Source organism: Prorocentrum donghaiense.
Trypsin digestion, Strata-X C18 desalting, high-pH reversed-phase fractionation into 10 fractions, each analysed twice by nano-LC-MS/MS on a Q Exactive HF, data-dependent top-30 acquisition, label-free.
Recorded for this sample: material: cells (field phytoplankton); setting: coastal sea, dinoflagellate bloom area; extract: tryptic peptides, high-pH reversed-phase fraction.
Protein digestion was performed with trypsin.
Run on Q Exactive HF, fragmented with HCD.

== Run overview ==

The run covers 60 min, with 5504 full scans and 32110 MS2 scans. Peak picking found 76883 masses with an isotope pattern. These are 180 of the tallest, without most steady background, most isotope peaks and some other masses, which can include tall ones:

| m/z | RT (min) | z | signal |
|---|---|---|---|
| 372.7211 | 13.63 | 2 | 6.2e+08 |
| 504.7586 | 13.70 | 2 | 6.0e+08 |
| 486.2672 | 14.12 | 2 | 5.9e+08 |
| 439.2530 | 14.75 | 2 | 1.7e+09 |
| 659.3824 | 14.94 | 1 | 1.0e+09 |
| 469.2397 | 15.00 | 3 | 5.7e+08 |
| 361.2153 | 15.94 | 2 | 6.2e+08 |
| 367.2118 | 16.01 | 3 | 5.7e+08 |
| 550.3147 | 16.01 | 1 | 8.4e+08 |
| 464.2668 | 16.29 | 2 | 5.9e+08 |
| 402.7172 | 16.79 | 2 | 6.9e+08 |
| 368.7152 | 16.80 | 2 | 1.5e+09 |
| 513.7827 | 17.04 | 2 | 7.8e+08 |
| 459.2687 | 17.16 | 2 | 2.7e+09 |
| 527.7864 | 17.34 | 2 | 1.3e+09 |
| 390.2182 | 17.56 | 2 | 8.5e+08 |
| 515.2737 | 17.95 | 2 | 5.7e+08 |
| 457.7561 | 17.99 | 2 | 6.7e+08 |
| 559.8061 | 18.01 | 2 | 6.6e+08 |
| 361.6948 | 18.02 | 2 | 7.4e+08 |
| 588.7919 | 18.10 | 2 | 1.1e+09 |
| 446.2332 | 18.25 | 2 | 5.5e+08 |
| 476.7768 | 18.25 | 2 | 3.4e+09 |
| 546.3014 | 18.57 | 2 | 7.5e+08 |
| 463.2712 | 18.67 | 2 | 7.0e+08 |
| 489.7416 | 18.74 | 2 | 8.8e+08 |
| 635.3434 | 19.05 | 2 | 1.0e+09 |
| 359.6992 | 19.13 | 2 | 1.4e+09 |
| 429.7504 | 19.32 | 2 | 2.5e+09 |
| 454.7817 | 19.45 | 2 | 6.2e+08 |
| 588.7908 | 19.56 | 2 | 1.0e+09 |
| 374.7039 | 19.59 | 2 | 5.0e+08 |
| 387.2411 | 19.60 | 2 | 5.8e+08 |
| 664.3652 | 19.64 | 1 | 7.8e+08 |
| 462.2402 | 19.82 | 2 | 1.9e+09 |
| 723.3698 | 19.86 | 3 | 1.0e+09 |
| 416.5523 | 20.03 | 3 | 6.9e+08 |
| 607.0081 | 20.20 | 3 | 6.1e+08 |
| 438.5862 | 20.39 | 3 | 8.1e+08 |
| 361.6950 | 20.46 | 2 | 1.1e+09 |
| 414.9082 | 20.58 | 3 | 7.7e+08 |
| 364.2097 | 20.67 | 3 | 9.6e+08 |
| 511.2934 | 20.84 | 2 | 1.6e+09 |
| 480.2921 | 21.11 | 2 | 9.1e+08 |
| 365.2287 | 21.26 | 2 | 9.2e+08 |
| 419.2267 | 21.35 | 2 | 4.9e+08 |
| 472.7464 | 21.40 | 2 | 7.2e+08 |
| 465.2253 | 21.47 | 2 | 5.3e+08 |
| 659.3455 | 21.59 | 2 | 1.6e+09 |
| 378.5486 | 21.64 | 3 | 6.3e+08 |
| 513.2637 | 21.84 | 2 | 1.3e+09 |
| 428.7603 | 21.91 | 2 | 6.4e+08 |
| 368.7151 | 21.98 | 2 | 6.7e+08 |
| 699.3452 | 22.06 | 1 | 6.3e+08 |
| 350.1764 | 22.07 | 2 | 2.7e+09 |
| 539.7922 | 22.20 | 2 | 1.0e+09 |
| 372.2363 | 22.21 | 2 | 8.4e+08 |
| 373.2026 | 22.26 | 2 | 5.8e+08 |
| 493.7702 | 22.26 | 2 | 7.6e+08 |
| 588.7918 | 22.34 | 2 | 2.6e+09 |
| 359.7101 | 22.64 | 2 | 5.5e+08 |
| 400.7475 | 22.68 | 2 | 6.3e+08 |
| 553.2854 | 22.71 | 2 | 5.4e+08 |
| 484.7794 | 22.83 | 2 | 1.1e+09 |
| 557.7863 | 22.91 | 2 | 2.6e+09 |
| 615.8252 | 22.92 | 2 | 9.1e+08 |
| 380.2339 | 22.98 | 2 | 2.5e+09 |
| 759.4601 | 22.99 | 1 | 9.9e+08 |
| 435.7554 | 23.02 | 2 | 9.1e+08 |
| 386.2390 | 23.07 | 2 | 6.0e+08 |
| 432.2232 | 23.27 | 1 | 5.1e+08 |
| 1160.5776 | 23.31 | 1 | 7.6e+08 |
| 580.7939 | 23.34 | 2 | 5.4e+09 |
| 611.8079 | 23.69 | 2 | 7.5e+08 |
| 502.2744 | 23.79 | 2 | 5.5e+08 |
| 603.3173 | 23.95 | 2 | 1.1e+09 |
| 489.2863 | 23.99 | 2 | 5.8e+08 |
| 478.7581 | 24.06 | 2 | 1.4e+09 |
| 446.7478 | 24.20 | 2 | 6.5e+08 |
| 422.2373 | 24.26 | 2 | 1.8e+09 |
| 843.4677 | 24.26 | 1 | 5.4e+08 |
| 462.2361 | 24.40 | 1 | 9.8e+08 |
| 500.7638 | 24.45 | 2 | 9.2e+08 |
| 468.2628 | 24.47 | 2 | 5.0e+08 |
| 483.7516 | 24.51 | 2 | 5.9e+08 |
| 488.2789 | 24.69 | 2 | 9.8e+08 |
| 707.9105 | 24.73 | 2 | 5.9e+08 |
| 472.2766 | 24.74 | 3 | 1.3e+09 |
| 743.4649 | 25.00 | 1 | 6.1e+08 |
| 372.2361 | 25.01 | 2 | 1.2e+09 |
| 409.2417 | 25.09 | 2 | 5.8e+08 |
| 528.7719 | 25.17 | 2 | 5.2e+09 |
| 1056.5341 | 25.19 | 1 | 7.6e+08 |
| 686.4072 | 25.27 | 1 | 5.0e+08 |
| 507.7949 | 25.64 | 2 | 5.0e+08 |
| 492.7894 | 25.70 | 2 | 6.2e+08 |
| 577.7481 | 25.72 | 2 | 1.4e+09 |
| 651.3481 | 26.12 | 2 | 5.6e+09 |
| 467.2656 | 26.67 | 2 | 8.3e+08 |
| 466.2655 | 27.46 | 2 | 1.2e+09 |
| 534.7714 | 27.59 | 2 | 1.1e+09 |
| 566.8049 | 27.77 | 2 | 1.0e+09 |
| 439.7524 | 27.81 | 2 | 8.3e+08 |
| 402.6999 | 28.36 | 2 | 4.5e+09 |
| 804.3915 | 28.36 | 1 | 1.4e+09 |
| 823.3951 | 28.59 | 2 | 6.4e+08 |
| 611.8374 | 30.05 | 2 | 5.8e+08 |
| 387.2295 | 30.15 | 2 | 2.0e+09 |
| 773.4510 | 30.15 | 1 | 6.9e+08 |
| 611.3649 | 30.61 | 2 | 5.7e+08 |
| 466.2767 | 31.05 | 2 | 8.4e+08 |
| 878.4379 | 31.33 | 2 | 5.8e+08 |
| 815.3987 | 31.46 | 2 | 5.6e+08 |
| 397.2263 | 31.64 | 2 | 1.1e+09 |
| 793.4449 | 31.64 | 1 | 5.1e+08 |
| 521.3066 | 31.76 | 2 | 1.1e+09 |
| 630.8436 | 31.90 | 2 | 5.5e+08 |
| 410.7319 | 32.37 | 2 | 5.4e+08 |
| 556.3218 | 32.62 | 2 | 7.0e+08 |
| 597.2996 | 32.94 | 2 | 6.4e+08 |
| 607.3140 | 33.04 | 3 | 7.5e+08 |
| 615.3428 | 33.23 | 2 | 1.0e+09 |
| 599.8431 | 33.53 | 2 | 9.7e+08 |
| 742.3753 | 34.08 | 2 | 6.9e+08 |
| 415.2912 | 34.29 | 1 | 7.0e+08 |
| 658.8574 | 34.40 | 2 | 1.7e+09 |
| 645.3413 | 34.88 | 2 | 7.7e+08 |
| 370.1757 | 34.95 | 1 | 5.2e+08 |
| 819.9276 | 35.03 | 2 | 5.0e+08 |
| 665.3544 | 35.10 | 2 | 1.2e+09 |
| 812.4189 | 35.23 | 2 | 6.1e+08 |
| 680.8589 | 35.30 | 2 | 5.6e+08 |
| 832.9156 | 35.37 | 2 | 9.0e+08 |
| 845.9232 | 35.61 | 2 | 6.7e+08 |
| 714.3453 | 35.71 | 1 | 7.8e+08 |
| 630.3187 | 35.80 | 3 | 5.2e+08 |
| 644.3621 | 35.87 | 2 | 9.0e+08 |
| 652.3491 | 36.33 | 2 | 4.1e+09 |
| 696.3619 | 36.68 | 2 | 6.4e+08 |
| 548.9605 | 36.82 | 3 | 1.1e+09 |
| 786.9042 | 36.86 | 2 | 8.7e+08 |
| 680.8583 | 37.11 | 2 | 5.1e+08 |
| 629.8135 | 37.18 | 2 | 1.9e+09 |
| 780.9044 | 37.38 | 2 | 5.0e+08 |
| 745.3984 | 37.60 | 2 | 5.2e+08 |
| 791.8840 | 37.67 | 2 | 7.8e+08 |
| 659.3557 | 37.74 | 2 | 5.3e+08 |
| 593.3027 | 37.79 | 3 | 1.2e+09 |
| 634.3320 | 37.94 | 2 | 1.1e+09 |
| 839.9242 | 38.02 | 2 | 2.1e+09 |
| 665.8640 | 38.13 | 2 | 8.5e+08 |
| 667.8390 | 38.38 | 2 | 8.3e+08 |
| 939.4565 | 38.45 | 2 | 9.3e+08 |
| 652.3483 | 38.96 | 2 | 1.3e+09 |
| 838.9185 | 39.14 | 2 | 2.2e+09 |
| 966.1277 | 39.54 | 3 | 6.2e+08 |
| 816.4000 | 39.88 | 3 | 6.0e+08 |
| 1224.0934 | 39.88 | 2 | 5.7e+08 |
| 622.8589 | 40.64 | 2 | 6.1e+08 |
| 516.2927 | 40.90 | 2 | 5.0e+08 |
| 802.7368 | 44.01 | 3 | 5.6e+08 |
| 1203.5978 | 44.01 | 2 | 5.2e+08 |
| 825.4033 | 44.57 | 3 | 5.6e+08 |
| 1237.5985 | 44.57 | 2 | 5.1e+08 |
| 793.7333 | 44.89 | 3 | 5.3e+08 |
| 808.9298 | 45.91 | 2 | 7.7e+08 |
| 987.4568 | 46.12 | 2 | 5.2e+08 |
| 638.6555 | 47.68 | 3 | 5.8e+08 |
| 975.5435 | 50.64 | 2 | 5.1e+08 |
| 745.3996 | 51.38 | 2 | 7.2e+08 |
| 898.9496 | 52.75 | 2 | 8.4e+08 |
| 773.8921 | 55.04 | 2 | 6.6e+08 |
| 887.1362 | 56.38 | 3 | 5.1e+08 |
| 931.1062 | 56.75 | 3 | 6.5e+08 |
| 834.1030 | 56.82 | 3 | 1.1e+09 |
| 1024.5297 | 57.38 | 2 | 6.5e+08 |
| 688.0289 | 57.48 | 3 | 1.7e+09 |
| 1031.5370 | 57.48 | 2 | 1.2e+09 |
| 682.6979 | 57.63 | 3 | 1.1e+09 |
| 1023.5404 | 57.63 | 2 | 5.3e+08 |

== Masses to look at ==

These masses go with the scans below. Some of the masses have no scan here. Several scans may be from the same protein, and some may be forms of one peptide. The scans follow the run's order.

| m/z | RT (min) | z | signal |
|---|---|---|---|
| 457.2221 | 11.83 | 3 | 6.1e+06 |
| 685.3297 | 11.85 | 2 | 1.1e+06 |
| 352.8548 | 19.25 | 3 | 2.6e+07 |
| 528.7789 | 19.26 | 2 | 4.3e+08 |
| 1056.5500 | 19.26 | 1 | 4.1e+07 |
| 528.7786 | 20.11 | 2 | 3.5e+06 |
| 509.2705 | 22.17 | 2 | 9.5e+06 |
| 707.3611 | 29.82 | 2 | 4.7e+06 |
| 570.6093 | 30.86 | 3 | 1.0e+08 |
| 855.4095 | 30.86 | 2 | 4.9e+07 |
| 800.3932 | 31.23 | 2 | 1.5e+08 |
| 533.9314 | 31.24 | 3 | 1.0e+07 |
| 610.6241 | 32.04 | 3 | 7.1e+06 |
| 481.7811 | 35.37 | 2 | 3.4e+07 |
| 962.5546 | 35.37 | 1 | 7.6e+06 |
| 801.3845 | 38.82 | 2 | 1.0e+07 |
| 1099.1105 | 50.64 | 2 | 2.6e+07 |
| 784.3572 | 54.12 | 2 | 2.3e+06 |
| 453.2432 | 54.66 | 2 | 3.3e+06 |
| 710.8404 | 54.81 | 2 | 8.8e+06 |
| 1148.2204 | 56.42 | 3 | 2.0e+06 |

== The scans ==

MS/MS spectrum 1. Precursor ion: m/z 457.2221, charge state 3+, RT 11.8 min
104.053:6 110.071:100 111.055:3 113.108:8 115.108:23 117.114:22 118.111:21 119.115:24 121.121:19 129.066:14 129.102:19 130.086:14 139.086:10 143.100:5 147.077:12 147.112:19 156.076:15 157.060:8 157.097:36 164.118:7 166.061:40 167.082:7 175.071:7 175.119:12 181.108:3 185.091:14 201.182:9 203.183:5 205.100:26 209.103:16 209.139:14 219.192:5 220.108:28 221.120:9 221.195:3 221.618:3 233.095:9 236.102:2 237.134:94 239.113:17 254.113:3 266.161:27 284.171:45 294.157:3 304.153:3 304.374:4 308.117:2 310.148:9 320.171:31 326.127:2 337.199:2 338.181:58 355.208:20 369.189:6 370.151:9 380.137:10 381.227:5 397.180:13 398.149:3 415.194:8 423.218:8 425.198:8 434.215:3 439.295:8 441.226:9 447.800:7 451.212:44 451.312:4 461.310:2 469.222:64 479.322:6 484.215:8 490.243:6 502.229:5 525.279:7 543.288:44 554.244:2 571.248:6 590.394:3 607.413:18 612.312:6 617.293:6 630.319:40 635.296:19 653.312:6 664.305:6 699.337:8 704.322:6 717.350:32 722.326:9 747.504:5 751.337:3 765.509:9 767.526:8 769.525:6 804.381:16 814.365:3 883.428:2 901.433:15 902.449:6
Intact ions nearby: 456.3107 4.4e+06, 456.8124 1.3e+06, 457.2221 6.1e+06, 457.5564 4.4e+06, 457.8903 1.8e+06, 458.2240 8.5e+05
Plausible peptides:
1. VHTMPSSSSTAHK 0.99
Peaks accounted for: immonium H 110.071, b2 237.134, b4 469.222, b3 338.181, y2 284.171, y5 543.288, y6 630.319, internal-PS-CO 157.097, y7 717.350, b3-H2O 320.171, y2-H2O 266.161, internal-TM-CO 205.100, y3 355.208, b6-H2O 635.296, y1 147.112, y1-H2O 129.102, internal-HT 239.113, internal-AH 209.103, y8 804.381, y9 901.433, a2 209.139, internal-PS 185.091, y1-NH3 130.086, internal-STAH 397.180, internal-SS-CO 147.077, internal-HTM 370.151, a4 441.226, internal-TM 233.095, b7-H2O 722.326, internal-TAH 310.148, y7-H2O 699.337, internal-SS-H2O 157.060, y5-H2O 525.279, internal-SS 175.071, internal-PS-H2O 167.082, y6-H2O 612.312, immonium M 104.053, b6 653.312, internal-AH-CO 181.108, y9-H2O 883.428, y3-H2O 337.199

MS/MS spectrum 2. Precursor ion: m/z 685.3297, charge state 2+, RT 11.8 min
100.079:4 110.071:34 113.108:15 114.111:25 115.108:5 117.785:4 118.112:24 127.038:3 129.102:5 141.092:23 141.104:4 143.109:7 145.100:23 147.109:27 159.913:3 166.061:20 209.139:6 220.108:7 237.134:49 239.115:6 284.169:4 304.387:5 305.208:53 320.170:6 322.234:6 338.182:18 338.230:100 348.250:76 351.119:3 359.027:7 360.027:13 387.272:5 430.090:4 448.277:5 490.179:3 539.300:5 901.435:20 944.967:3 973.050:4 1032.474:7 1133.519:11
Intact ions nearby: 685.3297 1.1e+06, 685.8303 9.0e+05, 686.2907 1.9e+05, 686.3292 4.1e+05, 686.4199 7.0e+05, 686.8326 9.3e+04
Same neutral mass as scan 1, at another charge and at about the same time. The peaks in common include that scan's b2, b3, y2 and y9.
Plausible peptides:
1. VHTMPSSSSTAHK 0.90
Peaks accounted for: b2 237.134, immonium H 110.071, y9 901.435, b3 338.182, y11 1133.519, y10 1032.474, b3-H2O 320.170, a2 209.139, y1-H2O 129.102, y2 284.169

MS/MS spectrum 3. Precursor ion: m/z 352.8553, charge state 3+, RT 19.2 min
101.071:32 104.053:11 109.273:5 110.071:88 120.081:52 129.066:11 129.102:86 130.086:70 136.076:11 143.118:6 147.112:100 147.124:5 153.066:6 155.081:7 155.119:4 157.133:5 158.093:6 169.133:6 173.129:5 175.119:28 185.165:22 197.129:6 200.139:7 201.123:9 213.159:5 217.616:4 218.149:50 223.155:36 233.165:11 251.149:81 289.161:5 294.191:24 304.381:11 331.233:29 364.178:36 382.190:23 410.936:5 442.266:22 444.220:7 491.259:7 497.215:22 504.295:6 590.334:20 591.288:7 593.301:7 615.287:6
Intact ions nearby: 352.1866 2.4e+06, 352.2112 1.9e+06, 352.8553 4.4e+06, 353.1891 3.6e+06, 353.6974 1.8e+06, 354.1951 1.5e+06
Plausible peptides:
1. HLMDTQLAK 0.99
Peaks accounted for: y1 147.112, immonium H 110.071, y1-H2O 129.102, b2 251.149, y1-NH3 130.086, y2 218.149, b3-H2O 364.178, a2 223.155, immonium Q 101.071, y3 331.233, b3 382.190, b4 497.215, y4-NH3 442.266, immonium M 104.053, y2-NH3 201.123, y2-H2O 200.139

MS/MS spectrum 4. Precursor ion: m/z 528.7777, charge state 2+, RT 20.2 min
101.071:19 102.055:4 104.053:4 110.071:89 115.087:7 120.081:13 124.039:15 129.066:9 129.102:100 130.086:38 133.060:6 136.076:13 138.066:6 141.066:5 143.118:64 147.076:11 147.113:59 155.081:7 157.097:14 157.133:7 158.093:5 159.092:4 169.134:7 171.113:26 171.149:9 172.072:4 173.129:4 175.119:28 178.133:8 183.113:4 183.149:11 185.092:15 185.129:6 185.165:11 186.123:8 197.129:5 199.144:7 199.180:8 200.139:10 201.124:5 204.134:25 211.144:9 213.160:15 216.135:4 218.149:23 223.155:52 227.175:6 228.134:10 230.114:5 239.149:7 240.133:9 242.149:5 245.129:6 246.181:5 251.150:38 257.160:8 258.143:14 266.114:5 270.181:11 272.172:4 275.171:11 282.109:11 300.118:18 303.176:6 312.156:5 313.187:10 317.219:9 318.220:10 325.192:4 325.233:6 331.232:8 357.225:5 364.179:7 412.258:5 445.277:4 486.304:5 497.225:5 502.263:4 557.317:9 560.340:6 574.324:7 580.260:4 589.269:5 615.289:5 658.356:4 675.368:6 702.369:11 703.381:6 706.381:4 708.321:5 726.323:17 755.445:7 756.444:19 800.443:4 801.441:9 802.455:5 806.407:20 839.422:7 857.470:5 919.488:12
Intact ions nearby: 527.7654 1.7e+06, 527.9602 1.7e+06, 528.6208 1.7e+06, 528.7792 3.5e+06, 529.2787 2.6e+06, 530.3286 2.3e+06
The same neutral mass as scan 3, at another charge. Shared peaks include that scan's b2, y1, y2 and y3.
Plausible peptides:
1. HLMDTQLAK 0.99
Peaks accounted for: y1-H2O 129.102, immonium H 110.071, y1 147.113, a2 223.155, b2 251.150, y1-NH3 130.086, y2 218.149, y7 806.407, immonium Q 101.071, b6 726.323, y8 919.488, y2-H2O 200.139, internal-QLA 313.187, y3 331.232, b3-H2O 364.179, y5 560.340, y6 675.368, y2-NH3 201.124, immonium M 104.053

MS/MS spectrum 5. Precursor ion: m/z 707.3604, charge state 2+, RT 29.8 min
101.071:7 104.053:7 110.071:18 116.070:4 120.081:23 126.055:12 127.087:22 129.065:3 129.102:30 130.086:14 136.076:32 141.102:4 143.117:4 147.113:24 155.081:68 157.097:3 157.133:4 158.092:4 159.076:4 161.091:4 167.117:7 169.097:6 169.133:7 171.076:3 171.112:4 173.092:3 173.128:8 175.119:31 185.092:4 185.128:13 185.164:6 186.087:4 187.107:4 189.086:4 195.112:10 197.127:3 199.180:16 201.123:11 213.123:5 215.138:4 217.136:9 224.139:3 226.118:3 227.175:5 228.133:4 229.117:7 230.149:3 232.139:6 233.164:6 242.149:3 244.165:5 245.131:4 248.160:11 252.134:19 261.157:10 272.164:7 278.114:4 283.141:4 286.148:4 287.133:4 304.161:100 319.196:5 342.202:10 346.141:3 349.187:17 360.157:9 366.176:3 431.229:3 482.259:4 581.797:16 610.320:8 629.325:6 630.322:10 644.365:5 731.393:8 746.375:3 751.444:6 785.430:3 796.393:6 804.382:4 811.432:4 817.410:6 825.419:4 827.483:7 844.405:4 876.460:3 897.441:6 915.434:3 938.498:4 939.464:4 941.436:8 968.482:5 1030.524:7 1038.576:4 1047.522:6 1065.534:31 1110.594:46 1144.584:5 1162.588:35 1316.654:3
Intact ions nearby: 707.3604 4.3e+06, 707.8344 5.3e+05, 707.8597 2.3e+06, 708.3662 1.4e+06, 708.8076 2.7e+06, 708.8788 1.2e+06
Plausible peptides:
1. PGPPPATWGAYATK 0.99
Peaks accounted for: b2 155.081, y11 1162.588, immonium Y 136.076, y10 1065.534, y1-H2O 129.102, y1 147.113, a2 127.087, b3 252.134, b4 349.187, y11(2+) 581.797, y1-NH3 130.086, y2 248.160, y12(2+) 630.322, y6 610.320, y7 796.393, y8 897.441, y10-H2O 1047.522, y9 968.482, y11-H2O 1144.584, y3 319.196, y4 482.259, a3 224.139, y13 1316.654, y2-H2O 230.149

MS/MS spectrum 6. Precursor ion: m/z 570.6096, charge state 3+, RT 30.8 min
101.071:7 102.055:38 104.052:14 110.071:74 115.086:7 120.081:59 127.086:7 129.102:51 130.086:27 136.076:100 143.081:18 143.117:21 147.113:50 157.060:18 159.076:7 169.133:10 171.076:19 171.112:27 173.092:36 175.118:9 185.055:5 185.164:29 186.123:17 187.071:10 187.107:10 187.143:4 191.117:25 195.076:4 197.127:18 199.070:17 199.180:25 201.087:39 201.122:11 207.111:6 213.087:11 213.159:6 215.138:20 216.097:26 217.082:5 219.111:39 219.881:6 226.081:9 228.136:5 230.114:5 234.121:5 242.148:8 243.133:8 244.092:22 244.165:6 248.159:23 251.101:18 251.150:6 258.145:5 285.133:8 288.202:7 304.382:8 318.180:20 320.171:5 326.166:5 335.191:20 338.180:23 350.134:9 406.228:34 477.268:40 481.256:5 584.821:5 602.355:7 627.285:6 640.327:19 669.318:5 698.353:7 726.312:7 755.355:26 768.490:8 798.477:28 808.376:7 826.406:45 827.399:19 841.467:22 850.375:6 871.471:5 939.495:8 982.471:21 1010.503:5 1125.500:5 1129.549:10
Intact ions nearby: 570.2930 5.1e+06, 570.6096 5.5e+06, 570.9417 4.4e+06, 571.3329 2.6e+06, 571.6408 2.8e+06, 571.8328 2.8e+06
Plausible peptides:
1. NESLHFGVADYAASTK 0.99
Peaks accounted for: immonium Y 136.076, immonium H 110.071, immonium F 120.081, y1-H2O 129.102, y1 147.113, y5 477.268, immonium E 102.055, y4 406.228, internal-VA 171.112, y1-NH3 130.086, y7 755.355, a2 216.097, internal-SLH 338.180, y2 248.159, b2 244.092, internal-VA-CO 143.117, y3 335.191, y6 640.327, internal-AA 143.081, internal-ES-H2O 199.070, internal-SL 201.122, y11 1129.549, internal-AD 187.071, b2-H2O 226.081, internal-ADY 350.134, internal-HF 285.133, internal-AS 159.076, y8-H2O 808.376, internal-AA-CO 115.086, internal-LH 251.150, internal-GVA 228.136, internal-SLH-H2O 320.171, internal-AAS 230.114, internal-ES 217.082

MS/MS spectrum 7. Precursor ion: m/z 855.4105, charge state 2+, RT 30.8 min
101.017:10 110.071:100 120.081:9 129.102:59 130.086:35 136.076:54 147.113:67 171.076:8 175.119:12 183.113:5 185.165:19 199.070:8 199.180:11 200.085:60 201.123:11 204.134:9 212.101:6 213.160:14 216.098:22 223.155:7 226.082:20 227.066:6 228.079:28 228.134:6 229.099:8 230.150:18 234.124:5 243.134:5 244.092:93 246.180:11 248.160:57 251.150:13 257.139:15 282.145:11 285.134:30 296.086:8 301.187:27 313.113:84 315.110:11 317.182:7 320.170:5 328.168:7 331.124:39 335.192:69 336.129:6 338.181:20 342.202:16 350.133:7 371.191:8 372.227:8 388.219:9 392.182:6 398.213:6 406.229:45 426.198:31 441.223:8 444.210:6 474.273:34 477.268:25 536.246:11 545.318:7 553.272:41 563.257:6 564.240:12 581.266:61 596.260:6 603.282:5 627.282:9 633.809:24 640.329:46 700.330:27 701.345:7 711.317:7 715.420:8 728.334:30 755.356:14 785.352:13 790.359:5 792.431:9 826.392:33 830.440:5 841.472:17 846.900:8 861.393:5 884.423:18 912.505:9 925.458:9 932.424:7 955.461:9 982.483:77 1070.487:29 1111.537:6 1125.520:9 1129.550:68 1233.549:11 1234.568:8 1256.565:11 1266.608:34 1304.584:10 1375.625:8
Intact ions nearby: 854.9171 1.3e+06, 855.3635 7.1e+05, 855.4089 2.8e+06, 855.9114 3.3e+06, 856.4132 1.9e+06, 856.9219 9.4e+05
The same neutral mass as scan 6, at another charge and at about the same time. Shared peaks include that scan's y1, y2, y3, y4, y5, y6, y7 and y11.
Plausible peptides:
1. NESLHFGVADYAASTK 0.99
Peaks accounted for: immonium H 110.071, b2 244.092, b3-H2O 313.113, y10 982.483, y3 335.192, y11 1129.550, y1 147.113, b5 581.266, y1-H2O 129.102, y2 248.160, immonium Y 136.076, y6 640.329, y4 406.229, a5 553.272, b3 331.124, y1-NH3 130.086, y12 1266.608, y8 826.392, b4-H2O 426.198, b6 728.334, internal-HF 285.134, b10 1070.487, y5 477.268, y12(2+) 633.809, a2 216.098, b2-H2O 226.082, internal-SLH 338.181, b8 884.423, y2-H2O 230.150, internal-HF-CO 257.139, y7 755.356, internal-LH 251.150, b7 785.352, b5-NH3 564.240, internal-SL 201.123, b11 1233.549, b12 1304.584, b9 955.461, immonium F 120.081, y4-H2O 388.219, y9 925.458, internal-HFGV 441.223, b13 1375.625, precursor-NH3(2+) 846.900, y3-H2O 317.182, internal-ADY 350.133, internal-LH-CO 223.155, b4 444.210, b5-H2O 563.257, internal-GVA 228.134, y11-H2O 1111.537, b2-NH3 227.066, internal-SLH-H2O 320.170, internal-SL-H2O 183.113

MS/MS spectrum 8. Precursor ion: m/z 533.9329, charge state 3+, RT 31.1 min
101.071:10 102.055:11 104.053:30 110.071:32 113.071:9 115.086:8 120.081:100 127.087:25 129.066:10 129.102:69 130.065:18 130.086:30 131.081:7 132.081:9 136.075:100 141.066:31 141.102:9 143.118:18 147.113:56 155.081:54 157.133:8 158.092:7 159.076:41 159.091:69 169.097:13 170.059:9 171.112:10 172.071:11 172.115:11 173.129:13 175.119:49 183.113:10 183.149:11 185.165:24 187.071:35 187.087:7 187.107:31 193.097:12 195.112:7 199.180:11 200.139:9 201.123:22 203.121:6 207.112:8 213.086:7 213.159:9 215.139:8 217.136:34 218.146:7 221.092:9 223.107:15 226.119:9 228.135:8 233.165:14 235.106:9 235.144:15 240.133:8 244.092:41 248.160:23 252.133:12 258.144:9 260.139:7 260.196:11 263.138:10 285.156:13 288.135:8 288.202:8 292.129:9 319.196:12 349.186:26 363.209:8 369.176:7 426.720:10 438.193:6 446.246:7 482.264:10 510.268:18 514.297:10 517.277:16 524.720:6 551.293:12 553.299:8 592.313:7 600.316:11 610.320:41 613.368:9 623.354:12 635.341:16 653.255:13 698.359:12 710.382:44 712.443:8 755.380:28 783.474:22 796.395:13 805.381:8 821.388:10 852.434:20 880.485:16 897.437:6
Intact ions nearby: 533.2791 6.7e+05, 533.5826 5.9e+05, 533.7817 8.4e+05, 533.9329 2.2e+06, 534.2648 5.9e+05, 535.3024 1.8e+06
Against scan 5, this peptide measures about 186.07 Da heavier. Recurring here: that scan's y1, y2, y3, y4, y6, y7 and y8. Moved by the same mass: scan 5's b3 to 438.193 (b5 here).
Plausible peptides:
1. ADPGPPPATWGAYATK 0.99
Peaks accounted for: immonium Y 136.075, immonium W 159.091, y1-H2O 129.102, y1 147.113, y6 610.320, a2 159.076, b2 187.071, y1-NH3 130.086, internal-PGPP 349.186, y2 248.160, internal-PGPPPA 517.277, y7 796.395, y14-H2O(2+) 698.359, y3 319.196, internal-PGP 252.133, y4 482.264, internal-GAY 292.129, y5 553.299, y6-H2O 592.313, y8 897.437, b5 438.193

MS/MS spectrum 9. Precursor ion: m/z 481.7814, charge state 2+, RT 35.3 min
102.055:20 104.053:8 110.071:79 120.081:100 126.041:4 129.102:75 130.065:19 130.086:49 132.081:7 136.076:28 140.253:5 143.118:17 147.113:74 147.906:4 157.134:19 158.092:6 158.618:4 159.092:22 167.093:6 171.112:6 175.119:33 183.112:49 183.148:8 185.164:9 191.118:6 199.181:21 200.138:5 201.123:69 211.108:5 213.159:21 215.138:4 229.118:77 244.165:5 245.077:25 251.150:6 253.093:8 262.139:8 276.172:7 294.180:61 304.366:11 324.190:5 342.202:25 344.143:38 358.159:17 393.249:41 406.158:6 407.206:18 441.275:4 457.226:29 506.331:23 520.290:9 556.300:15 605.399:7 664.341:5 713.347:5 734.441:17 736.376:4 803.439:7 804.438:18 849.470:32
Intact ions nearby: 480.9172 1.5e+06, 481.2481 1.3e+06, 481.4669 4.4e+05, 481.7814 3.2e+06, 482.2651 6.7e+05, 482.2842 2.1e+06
Plausible peptides:
1. LDEVIVFK 0.99
Peaks accounted for: immonium F 120.081, b2 229.118, y1-H2O 129.102, y1 147.113, a2 201.123, y2 294.180, y1-NH3 130.086, y3 393.249, internal-DEV 344.143, y7 849.470, b4 457.226, internal-DE 245.077, internal-EVI 342.202, y4 506.331, internal-VI 213.159, immonium E 102.055, y6 734.441, b3 358.159, internal-VI-CO 185.164, y2-H2O 276.172, y5 605.399, internal-EVI-H2O 324.190, b2-H2O 211.108

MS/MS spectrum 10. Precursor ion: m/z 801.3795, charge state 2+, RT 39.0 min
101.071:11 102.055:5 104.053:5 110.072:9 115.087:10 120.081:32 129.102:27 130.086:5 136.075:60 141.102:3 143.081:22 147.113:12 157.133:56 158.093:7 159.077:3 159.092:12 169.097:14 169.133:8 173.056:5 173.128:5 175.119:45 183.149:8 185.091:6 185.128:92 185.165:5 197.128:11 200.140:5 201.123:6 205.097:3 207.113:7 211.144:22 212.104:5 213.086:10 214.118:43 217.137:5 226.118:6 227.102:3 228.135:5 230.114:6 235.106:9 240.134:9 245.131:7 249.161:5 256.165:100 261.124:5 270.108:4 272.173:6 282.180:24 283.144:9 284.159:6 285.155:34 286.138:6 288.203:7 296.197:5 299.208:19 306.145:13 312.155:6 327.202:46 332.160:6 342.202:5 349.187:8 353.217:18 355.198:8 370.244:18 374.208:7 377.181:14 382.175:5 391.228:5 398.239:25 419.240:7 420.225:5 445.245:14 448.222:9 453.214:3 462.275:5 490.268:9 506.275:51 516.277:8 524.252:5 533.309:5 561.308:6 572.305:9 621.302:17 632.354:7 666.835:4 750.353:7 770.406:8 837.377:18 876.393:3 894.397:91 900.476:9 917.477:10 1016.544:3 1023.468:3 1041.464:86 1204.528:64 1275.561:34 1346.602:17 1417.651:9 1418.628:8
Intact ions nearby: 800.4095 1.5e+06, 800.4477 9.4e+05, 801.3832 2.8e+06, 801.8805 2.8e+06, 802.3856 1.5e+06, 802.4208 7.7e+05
Plausible peptides:
1. ALAAAYFGSEDAM[Oxidation]IR 0.90
Peaks accounted for: b3 256.165, b2 185.128, y8 894.397, y9 1041.464, y10 1204.528, immonium Y 136.075, a2 157.133, y4 506.275, b4 327.202, y1 175.119, internal-AAA 214.118, y11 1275.561, immonium F 120.081, b5 398.239, internal-AA 143.081, a4 299.208, y7 837.377, a5 370.244, y12 1346.602, y5 621.302, internal-AAAY 377.181, internal-AAY 306.145, internal-AA-CO 115.087, internal-AY 235.106, y13 1417.651, internal-AY-CO 207.113, y1-NH3 158.093, y2 288.203, immonium E 102.055, internal-M[Oxidation]I 261.124, internal-AYF 382.175, immonium M 104.053, internal-FG 205.097, y8-H2O 876.393, internal-AAYF 453.214

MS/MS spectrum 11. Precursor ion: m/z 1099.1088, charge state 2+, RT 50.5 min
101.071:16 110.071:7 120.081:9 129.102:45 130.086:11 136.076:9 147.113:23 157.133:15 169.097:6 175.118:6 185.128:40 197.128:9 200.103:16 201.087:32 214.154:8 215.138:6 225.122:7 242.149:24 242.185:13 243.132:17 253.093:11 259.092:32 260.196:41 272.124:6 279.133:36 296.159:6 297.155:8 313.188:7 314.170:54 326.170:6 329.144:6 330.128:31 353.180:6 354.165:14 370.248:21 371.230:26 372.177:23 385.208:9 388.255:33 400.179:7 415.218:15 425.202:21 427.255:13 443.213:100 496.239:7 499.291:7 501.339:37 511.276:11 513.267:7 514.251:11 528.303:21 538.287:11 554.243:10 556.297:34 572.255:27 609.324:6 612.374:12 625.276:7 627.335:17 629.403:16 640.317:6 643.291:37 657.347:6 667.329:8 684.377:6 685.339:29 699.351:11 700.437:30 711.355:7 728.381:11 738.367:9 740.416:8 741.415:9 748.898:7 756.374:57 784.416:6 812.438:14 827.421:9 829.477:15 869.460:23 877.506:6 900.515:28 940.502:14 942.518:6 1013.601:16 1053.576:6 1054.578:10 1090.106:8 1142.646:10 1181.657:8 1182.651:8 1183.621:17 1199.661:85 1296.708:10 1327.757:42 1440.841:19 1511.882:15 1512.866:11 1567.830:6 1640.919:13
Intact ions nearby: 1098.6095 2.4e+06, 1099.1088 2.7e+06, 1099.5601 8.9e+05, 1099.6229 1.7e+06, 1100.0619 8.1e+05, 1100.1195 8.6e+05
Plausible peptides: none found

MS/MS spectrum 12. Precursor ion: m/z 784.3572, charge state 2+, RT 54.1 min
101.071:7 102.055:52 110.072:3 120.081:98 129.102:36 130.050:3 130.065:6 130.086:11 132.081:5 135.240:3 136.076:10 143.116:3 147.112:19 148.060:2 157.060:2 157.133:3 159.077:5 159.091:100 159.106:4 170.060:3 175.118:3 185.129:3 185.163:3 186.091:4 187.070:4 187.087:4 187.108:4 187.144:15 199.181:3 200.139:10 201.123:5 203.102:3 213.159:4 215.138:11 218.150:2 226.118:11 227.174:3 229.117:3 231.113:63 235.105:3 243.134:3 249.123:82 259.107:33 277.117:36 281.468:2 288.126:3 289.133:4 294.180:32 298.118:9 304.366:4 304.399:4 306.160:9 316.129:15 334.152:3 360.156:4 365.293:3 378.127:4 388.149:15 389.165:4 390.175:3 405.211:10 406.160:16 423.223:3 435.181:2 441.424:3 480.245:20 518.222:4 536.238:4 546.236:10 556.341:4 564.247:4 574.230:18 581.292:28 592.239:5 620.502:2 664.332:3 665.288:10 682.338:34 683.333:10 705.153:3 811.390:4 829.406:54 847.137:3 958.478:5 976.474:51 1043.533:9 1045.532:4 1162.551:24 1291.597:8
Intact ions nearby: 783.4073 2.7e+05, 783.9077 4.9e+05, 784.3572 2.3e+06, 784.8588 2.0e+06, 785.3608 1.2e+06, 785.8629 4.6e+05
Plausible peptides:
1. EFEWFFTTGEFK 0.99
Peaks accounted for: immonium W 159.091, immonium F 120.081, a2 249.123, y7 829.406, a1 102.055, y8 976.474, y1-H2O 129.102, b2 277.117, y6 682.338, b2-H2O 259.107, y2 294.180, y5 581.292, y9 1162.551, y4 480.245, y1 147.112, b4-H2O 574.230, b3 406.160, b3-H2O 388.149, internal-EW 316.129, y1-NH3 130.086, y3-H2O 405.211, internal-EW-H2O 298.118, internal-WF-CO 306.160, y10 1291.597, b4 592.239, internal-TG 159.077, internal-GE 187.070, y7-H2O 811.390, a4 564.247, internal-TTGE 389.165, y3 423.223, y6-H2O 664.332, internal-WF 334.152, internal-TT 203.102

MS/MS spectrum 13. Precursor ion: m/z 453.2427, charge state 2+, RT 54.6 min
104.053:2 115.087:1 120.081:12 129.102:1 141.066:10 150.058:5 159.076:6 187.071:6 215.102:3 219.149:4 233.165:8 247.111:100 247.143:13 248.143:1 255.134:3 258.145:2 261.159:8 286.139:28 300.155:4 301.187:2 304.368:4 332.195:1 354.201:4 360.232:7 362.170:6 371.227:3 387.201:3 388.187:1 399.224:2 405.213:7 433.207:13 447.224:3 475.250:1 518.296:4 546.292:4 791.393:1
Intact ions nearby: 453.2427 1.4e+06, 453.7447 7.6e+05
Plausible peptides:
1. ADVFIIPM 0.99
Peaks accounted for: y2 247.111, b3 286.139, internal-VF 247.143, b4 433.207, immonium F 120.081, internal-FI-CO 233.165, internal-FI 261.159, a4 405.213, b2 187.071, internal-DVF 362.170, a2 159.076, y1 150.058, internal-VF-CO 219.149, b5 546.292, a5 518.296, internal-DV 215.102, a3 258.145, immonium M 104.053

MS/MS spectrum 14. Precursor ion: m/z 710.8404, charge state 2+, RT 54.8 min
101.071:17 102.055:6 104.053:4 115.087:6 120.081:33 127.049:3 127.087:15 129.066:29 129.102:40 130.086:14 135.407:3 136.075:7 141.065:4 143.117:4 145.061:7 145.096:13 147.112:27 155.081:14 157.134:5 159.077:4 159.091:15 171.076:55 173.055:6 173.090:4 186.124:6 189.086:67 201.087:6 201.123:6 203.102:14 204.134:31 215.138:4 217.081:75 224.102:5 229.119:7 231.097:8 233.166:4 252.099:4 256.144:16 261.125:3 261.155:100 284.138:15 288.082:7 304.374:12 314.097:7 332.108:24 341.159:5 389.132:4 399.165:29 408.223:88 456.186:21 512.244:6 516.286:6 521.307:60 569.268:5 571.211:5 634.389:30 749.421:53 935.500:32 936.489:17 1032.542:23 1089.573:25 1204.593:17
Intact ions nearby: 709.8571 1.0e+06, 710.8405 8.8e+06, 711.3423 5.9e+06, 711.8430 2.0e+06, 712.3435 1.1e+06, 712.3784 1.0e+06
Plausible peptides:
1. TDDGPWDILFGGK 0.99
Peaks accounted for: y3 261.155, y4 408.223, b2 217.081, a2 189.086, y5 521.307, y7 749.421, y1-H2O 129.102, immonium F 120.081, y8 935.500, y2 204.134, y6 634.389, internal-PWD 399.165, y1 147.112, y10 1089.573, b3 332.108, y9 1032.542, internal-DGPW 456.186, y11 1204.593, internal-PW-CO 256.144, immonium W 159.091, internal-GP-CO 127.087, internal-PW 284.138, internal-GP 155.081, y1-NH3 130.086, internal-DDG 288.082, internal-DG-CO 145.061, internal-DI 229.119, b3-H2O 314.097, y2-H2O 186.124, internal-DG 173.055, internal-DI-CO 201.123, internal-GPW 341.159, b4 389.132

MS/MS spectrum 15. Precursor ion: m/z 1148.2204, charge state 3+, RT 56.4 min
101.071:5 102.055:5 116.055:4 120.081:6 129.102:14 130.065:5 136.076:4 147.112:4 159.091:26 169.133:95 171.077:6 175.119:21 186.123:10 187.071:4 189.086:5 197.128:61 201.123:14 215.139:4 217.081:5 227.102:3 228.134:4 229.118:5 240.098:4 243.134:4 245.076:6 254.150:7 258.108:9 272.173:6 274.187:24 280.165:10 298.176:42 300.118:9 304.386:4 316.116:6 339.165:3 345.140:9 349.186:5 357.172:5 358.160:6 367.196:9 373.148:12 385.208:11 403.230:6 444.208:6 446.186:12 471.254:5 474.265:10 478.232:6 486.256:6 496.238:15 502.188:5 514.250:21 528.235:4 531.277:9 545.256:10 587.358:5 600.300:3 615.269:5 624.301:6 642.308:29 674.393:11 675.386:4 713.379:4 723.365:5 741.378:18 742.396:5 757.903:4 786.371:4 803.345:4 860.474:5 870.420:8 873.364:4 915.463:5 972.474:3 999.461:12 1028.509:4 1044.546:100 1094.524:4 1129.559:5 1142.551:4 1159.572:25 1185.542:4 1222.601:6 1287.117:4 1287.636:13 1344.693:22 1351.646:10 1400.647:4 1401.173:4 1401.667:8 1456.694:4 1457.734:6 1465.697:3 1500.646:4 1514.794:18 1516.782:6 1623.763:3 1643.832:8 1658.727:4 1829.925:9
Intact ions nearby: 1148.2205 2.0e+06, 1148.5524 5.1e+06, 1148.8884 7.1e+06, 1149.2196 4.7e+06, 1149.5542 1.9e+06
Plausible peptides:
1. PVTSEQVEEWADEIWEGLGKDPSWSIAEVR 0.99
Peaks accounted for: y9 1044.546, a2 169.133, b2 197.128, b3 298.176, b6 642.308, immonium W 159.091, y10 1159.572, y2 274.187, y12 1344.693, b5 514.250, y1 175.119, y14 1514.794, b7 741.378, b5-H2O 496.238, internal-VT 201.123, internal-WAD 373.148, internal-TSEQ 446.186, b9 999.461, b4 385.208, y4 474.265, internal-GK 186.123, b3-H2O 280.165, y23(2+) 1351.646, internal-DPS 300.118, y16 1829.925, b4-H2O 367.196, internal-SEQ 345.140, internal-EQ 258.108, b8 870.420, y24(2+) iso1 1401.667, y15 1643.832, a5 486.256, internal-DE 245.076, b6-H2O 624.301, internal-TS-H2O 171.077, internal-ADE 316.116, y3 403.230, internal-SEQV 444.208, internal-VEE 358.160, y21(2+) 1222.601, immonium Q 101.071, y20(2+) 1129.559, immonium E 102.055, internal-SE 217.081, internal-TS 189.086, y16(2+) 915.463, internal-VE 229.118, b7-H2O 723.365, y14(2+) 757.903, internal-EQ-H2O 240.098, b10 1185.542, y24(2+) 1401.173, b20(2+) 1142.551, internal-EI 243.134, internal-AD 187.071, y22(2+) 1287.117, internal-QV 228.134, b13 1500.646, internal-EI-CO 215.139, a7 713.379, y25-NH3(2+) 1456.694, y28(2+) 1623.763

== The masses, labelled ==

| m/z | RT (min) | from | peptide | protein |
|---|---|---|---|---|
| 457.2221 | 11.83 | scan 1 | VHTMPSSSSTAHK | ER membrane protein complex subunit 1 (A0ABN9RN55) |
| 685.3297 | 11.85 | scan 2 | VHTMPSSSSTAHK | ER membrane protein complex subunit 1 (A0ABN9RN55) |
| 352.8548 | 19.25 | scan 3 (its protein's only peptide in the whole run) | HLMDTQLAK | RNase H type-1 domain-containing protein (A0ABN9WRH5) (rests on one peptide) |
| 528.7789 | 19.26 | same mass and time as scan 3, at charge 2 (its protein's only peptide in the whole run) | HLMDTQLAK | RNase H type-1 domain-containing protein (A0ABN9WRH5) (rests on one peptide) |
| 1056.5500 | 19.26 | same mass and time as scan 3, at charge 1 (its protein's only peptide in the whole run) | HLMDTQLAK | RNase H type-1 domain-containing protein (A0ABN9WRH5) (rests on one peptide) |
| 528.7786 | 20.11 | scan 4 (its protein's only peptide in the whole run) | HLMDTQLAK | RNase H type-1 domain-containing protein (A0ABN9WRH5) (rests on one peptide) |
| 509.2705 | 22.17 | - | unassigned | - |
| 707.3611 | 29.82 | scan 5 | PGPPPATWGAYATK | C3H1-type domain-containing protein (A0ABN9VP21) |
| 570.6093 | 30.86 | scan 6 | NESLHFGVADYAASTK | HpcH/HpaI aldolase/citrate lyase domain-containing protein (A0ABN9SBY0) |
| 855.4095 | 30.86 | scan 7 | NESLHFGVADYAASTK | HpcH/HpaI aldolase/citrate lyase domain-containing protein (A0ABN9SBY0) |
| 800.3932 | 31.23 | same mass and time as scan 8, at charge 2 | ADPGPPPATWGAYATK | C3H1-type domain-containing protein (A0ABN9VP21) |
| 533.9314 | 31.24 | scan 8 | ADPGPPPATWGAYATK | C3H1-type domain-containing protein (A0ABN9VP21) |
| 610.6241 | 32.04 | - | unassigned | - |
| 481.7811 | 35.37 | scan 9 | LDEVIVFK | Uncharacterized protein (A0ABN9QL59) |
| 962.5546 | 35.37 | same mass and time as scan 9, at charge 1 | LDEVIVFK | Uncharacterized protein (A0ABN9QL59) |
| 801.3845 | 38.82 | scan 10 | ALAAAYFGSEDAM[Oxidation]IR | a variant or close relative of Uncharacterized protein (A0ABN9QL59) |
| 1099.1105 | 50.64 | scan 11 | unassigned | - |
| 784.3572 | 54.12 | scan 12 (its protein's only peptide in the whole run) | EFEWFFTTGEFK | Uncharacterized protein (A0ABN9X308) (rests on one peptide) |
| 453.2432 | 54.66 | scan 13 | ADVFIIPM | HpcH/HpaI aldolase/citrate lyase domain-containing protein (A0ABN9SBY0) |
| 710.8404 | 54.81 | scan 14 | TDDGPWDILFGGK | ER membrane protein complex subunit 1 (A0ABN9RN55) |
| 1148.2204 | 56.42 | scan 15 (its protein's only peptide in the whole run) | PVTSEQVEEWADEIWEGLGKDPSWSIAEVR | Uncharacterized protein (A0ABN9XLS7) (rests on one peptide) |

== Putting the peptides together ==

- Scans 1, 2 and 14: 2 peptides of ER membrane protein complex subunit 1 (PCOR1329_LOCUS22229, A0ABN9RN55, Prorocentrum cordatum). These scans cover residues 71-83 and 237-249 of its 441 residues.
- Scans 5 and 8: 2 peptides of C3H1-type domain-containing protein (PCOR1329_LOCUS59552, A0ABN9VP21, Prorocentrum cordatum). These scans cover residues 348-363 of its 1036 residues.
- Scans 6, 7 and 13: 2 peptides of HpcH/HpaI aldolase/citrate lyase domain-containing protein (PCOR1329_LOCUS28404, A0ABN9SBY0, Prorocentrum cordatum). These scans cover residues 137-144 and 196-211 of its 338 residues.
- Scans 9 and 10: 2 peptides of Uncharacterized protein (PCOR1329_LOCUS12092, A0ABN9QL59, Prorocentrum cordatum) or of its close relatives.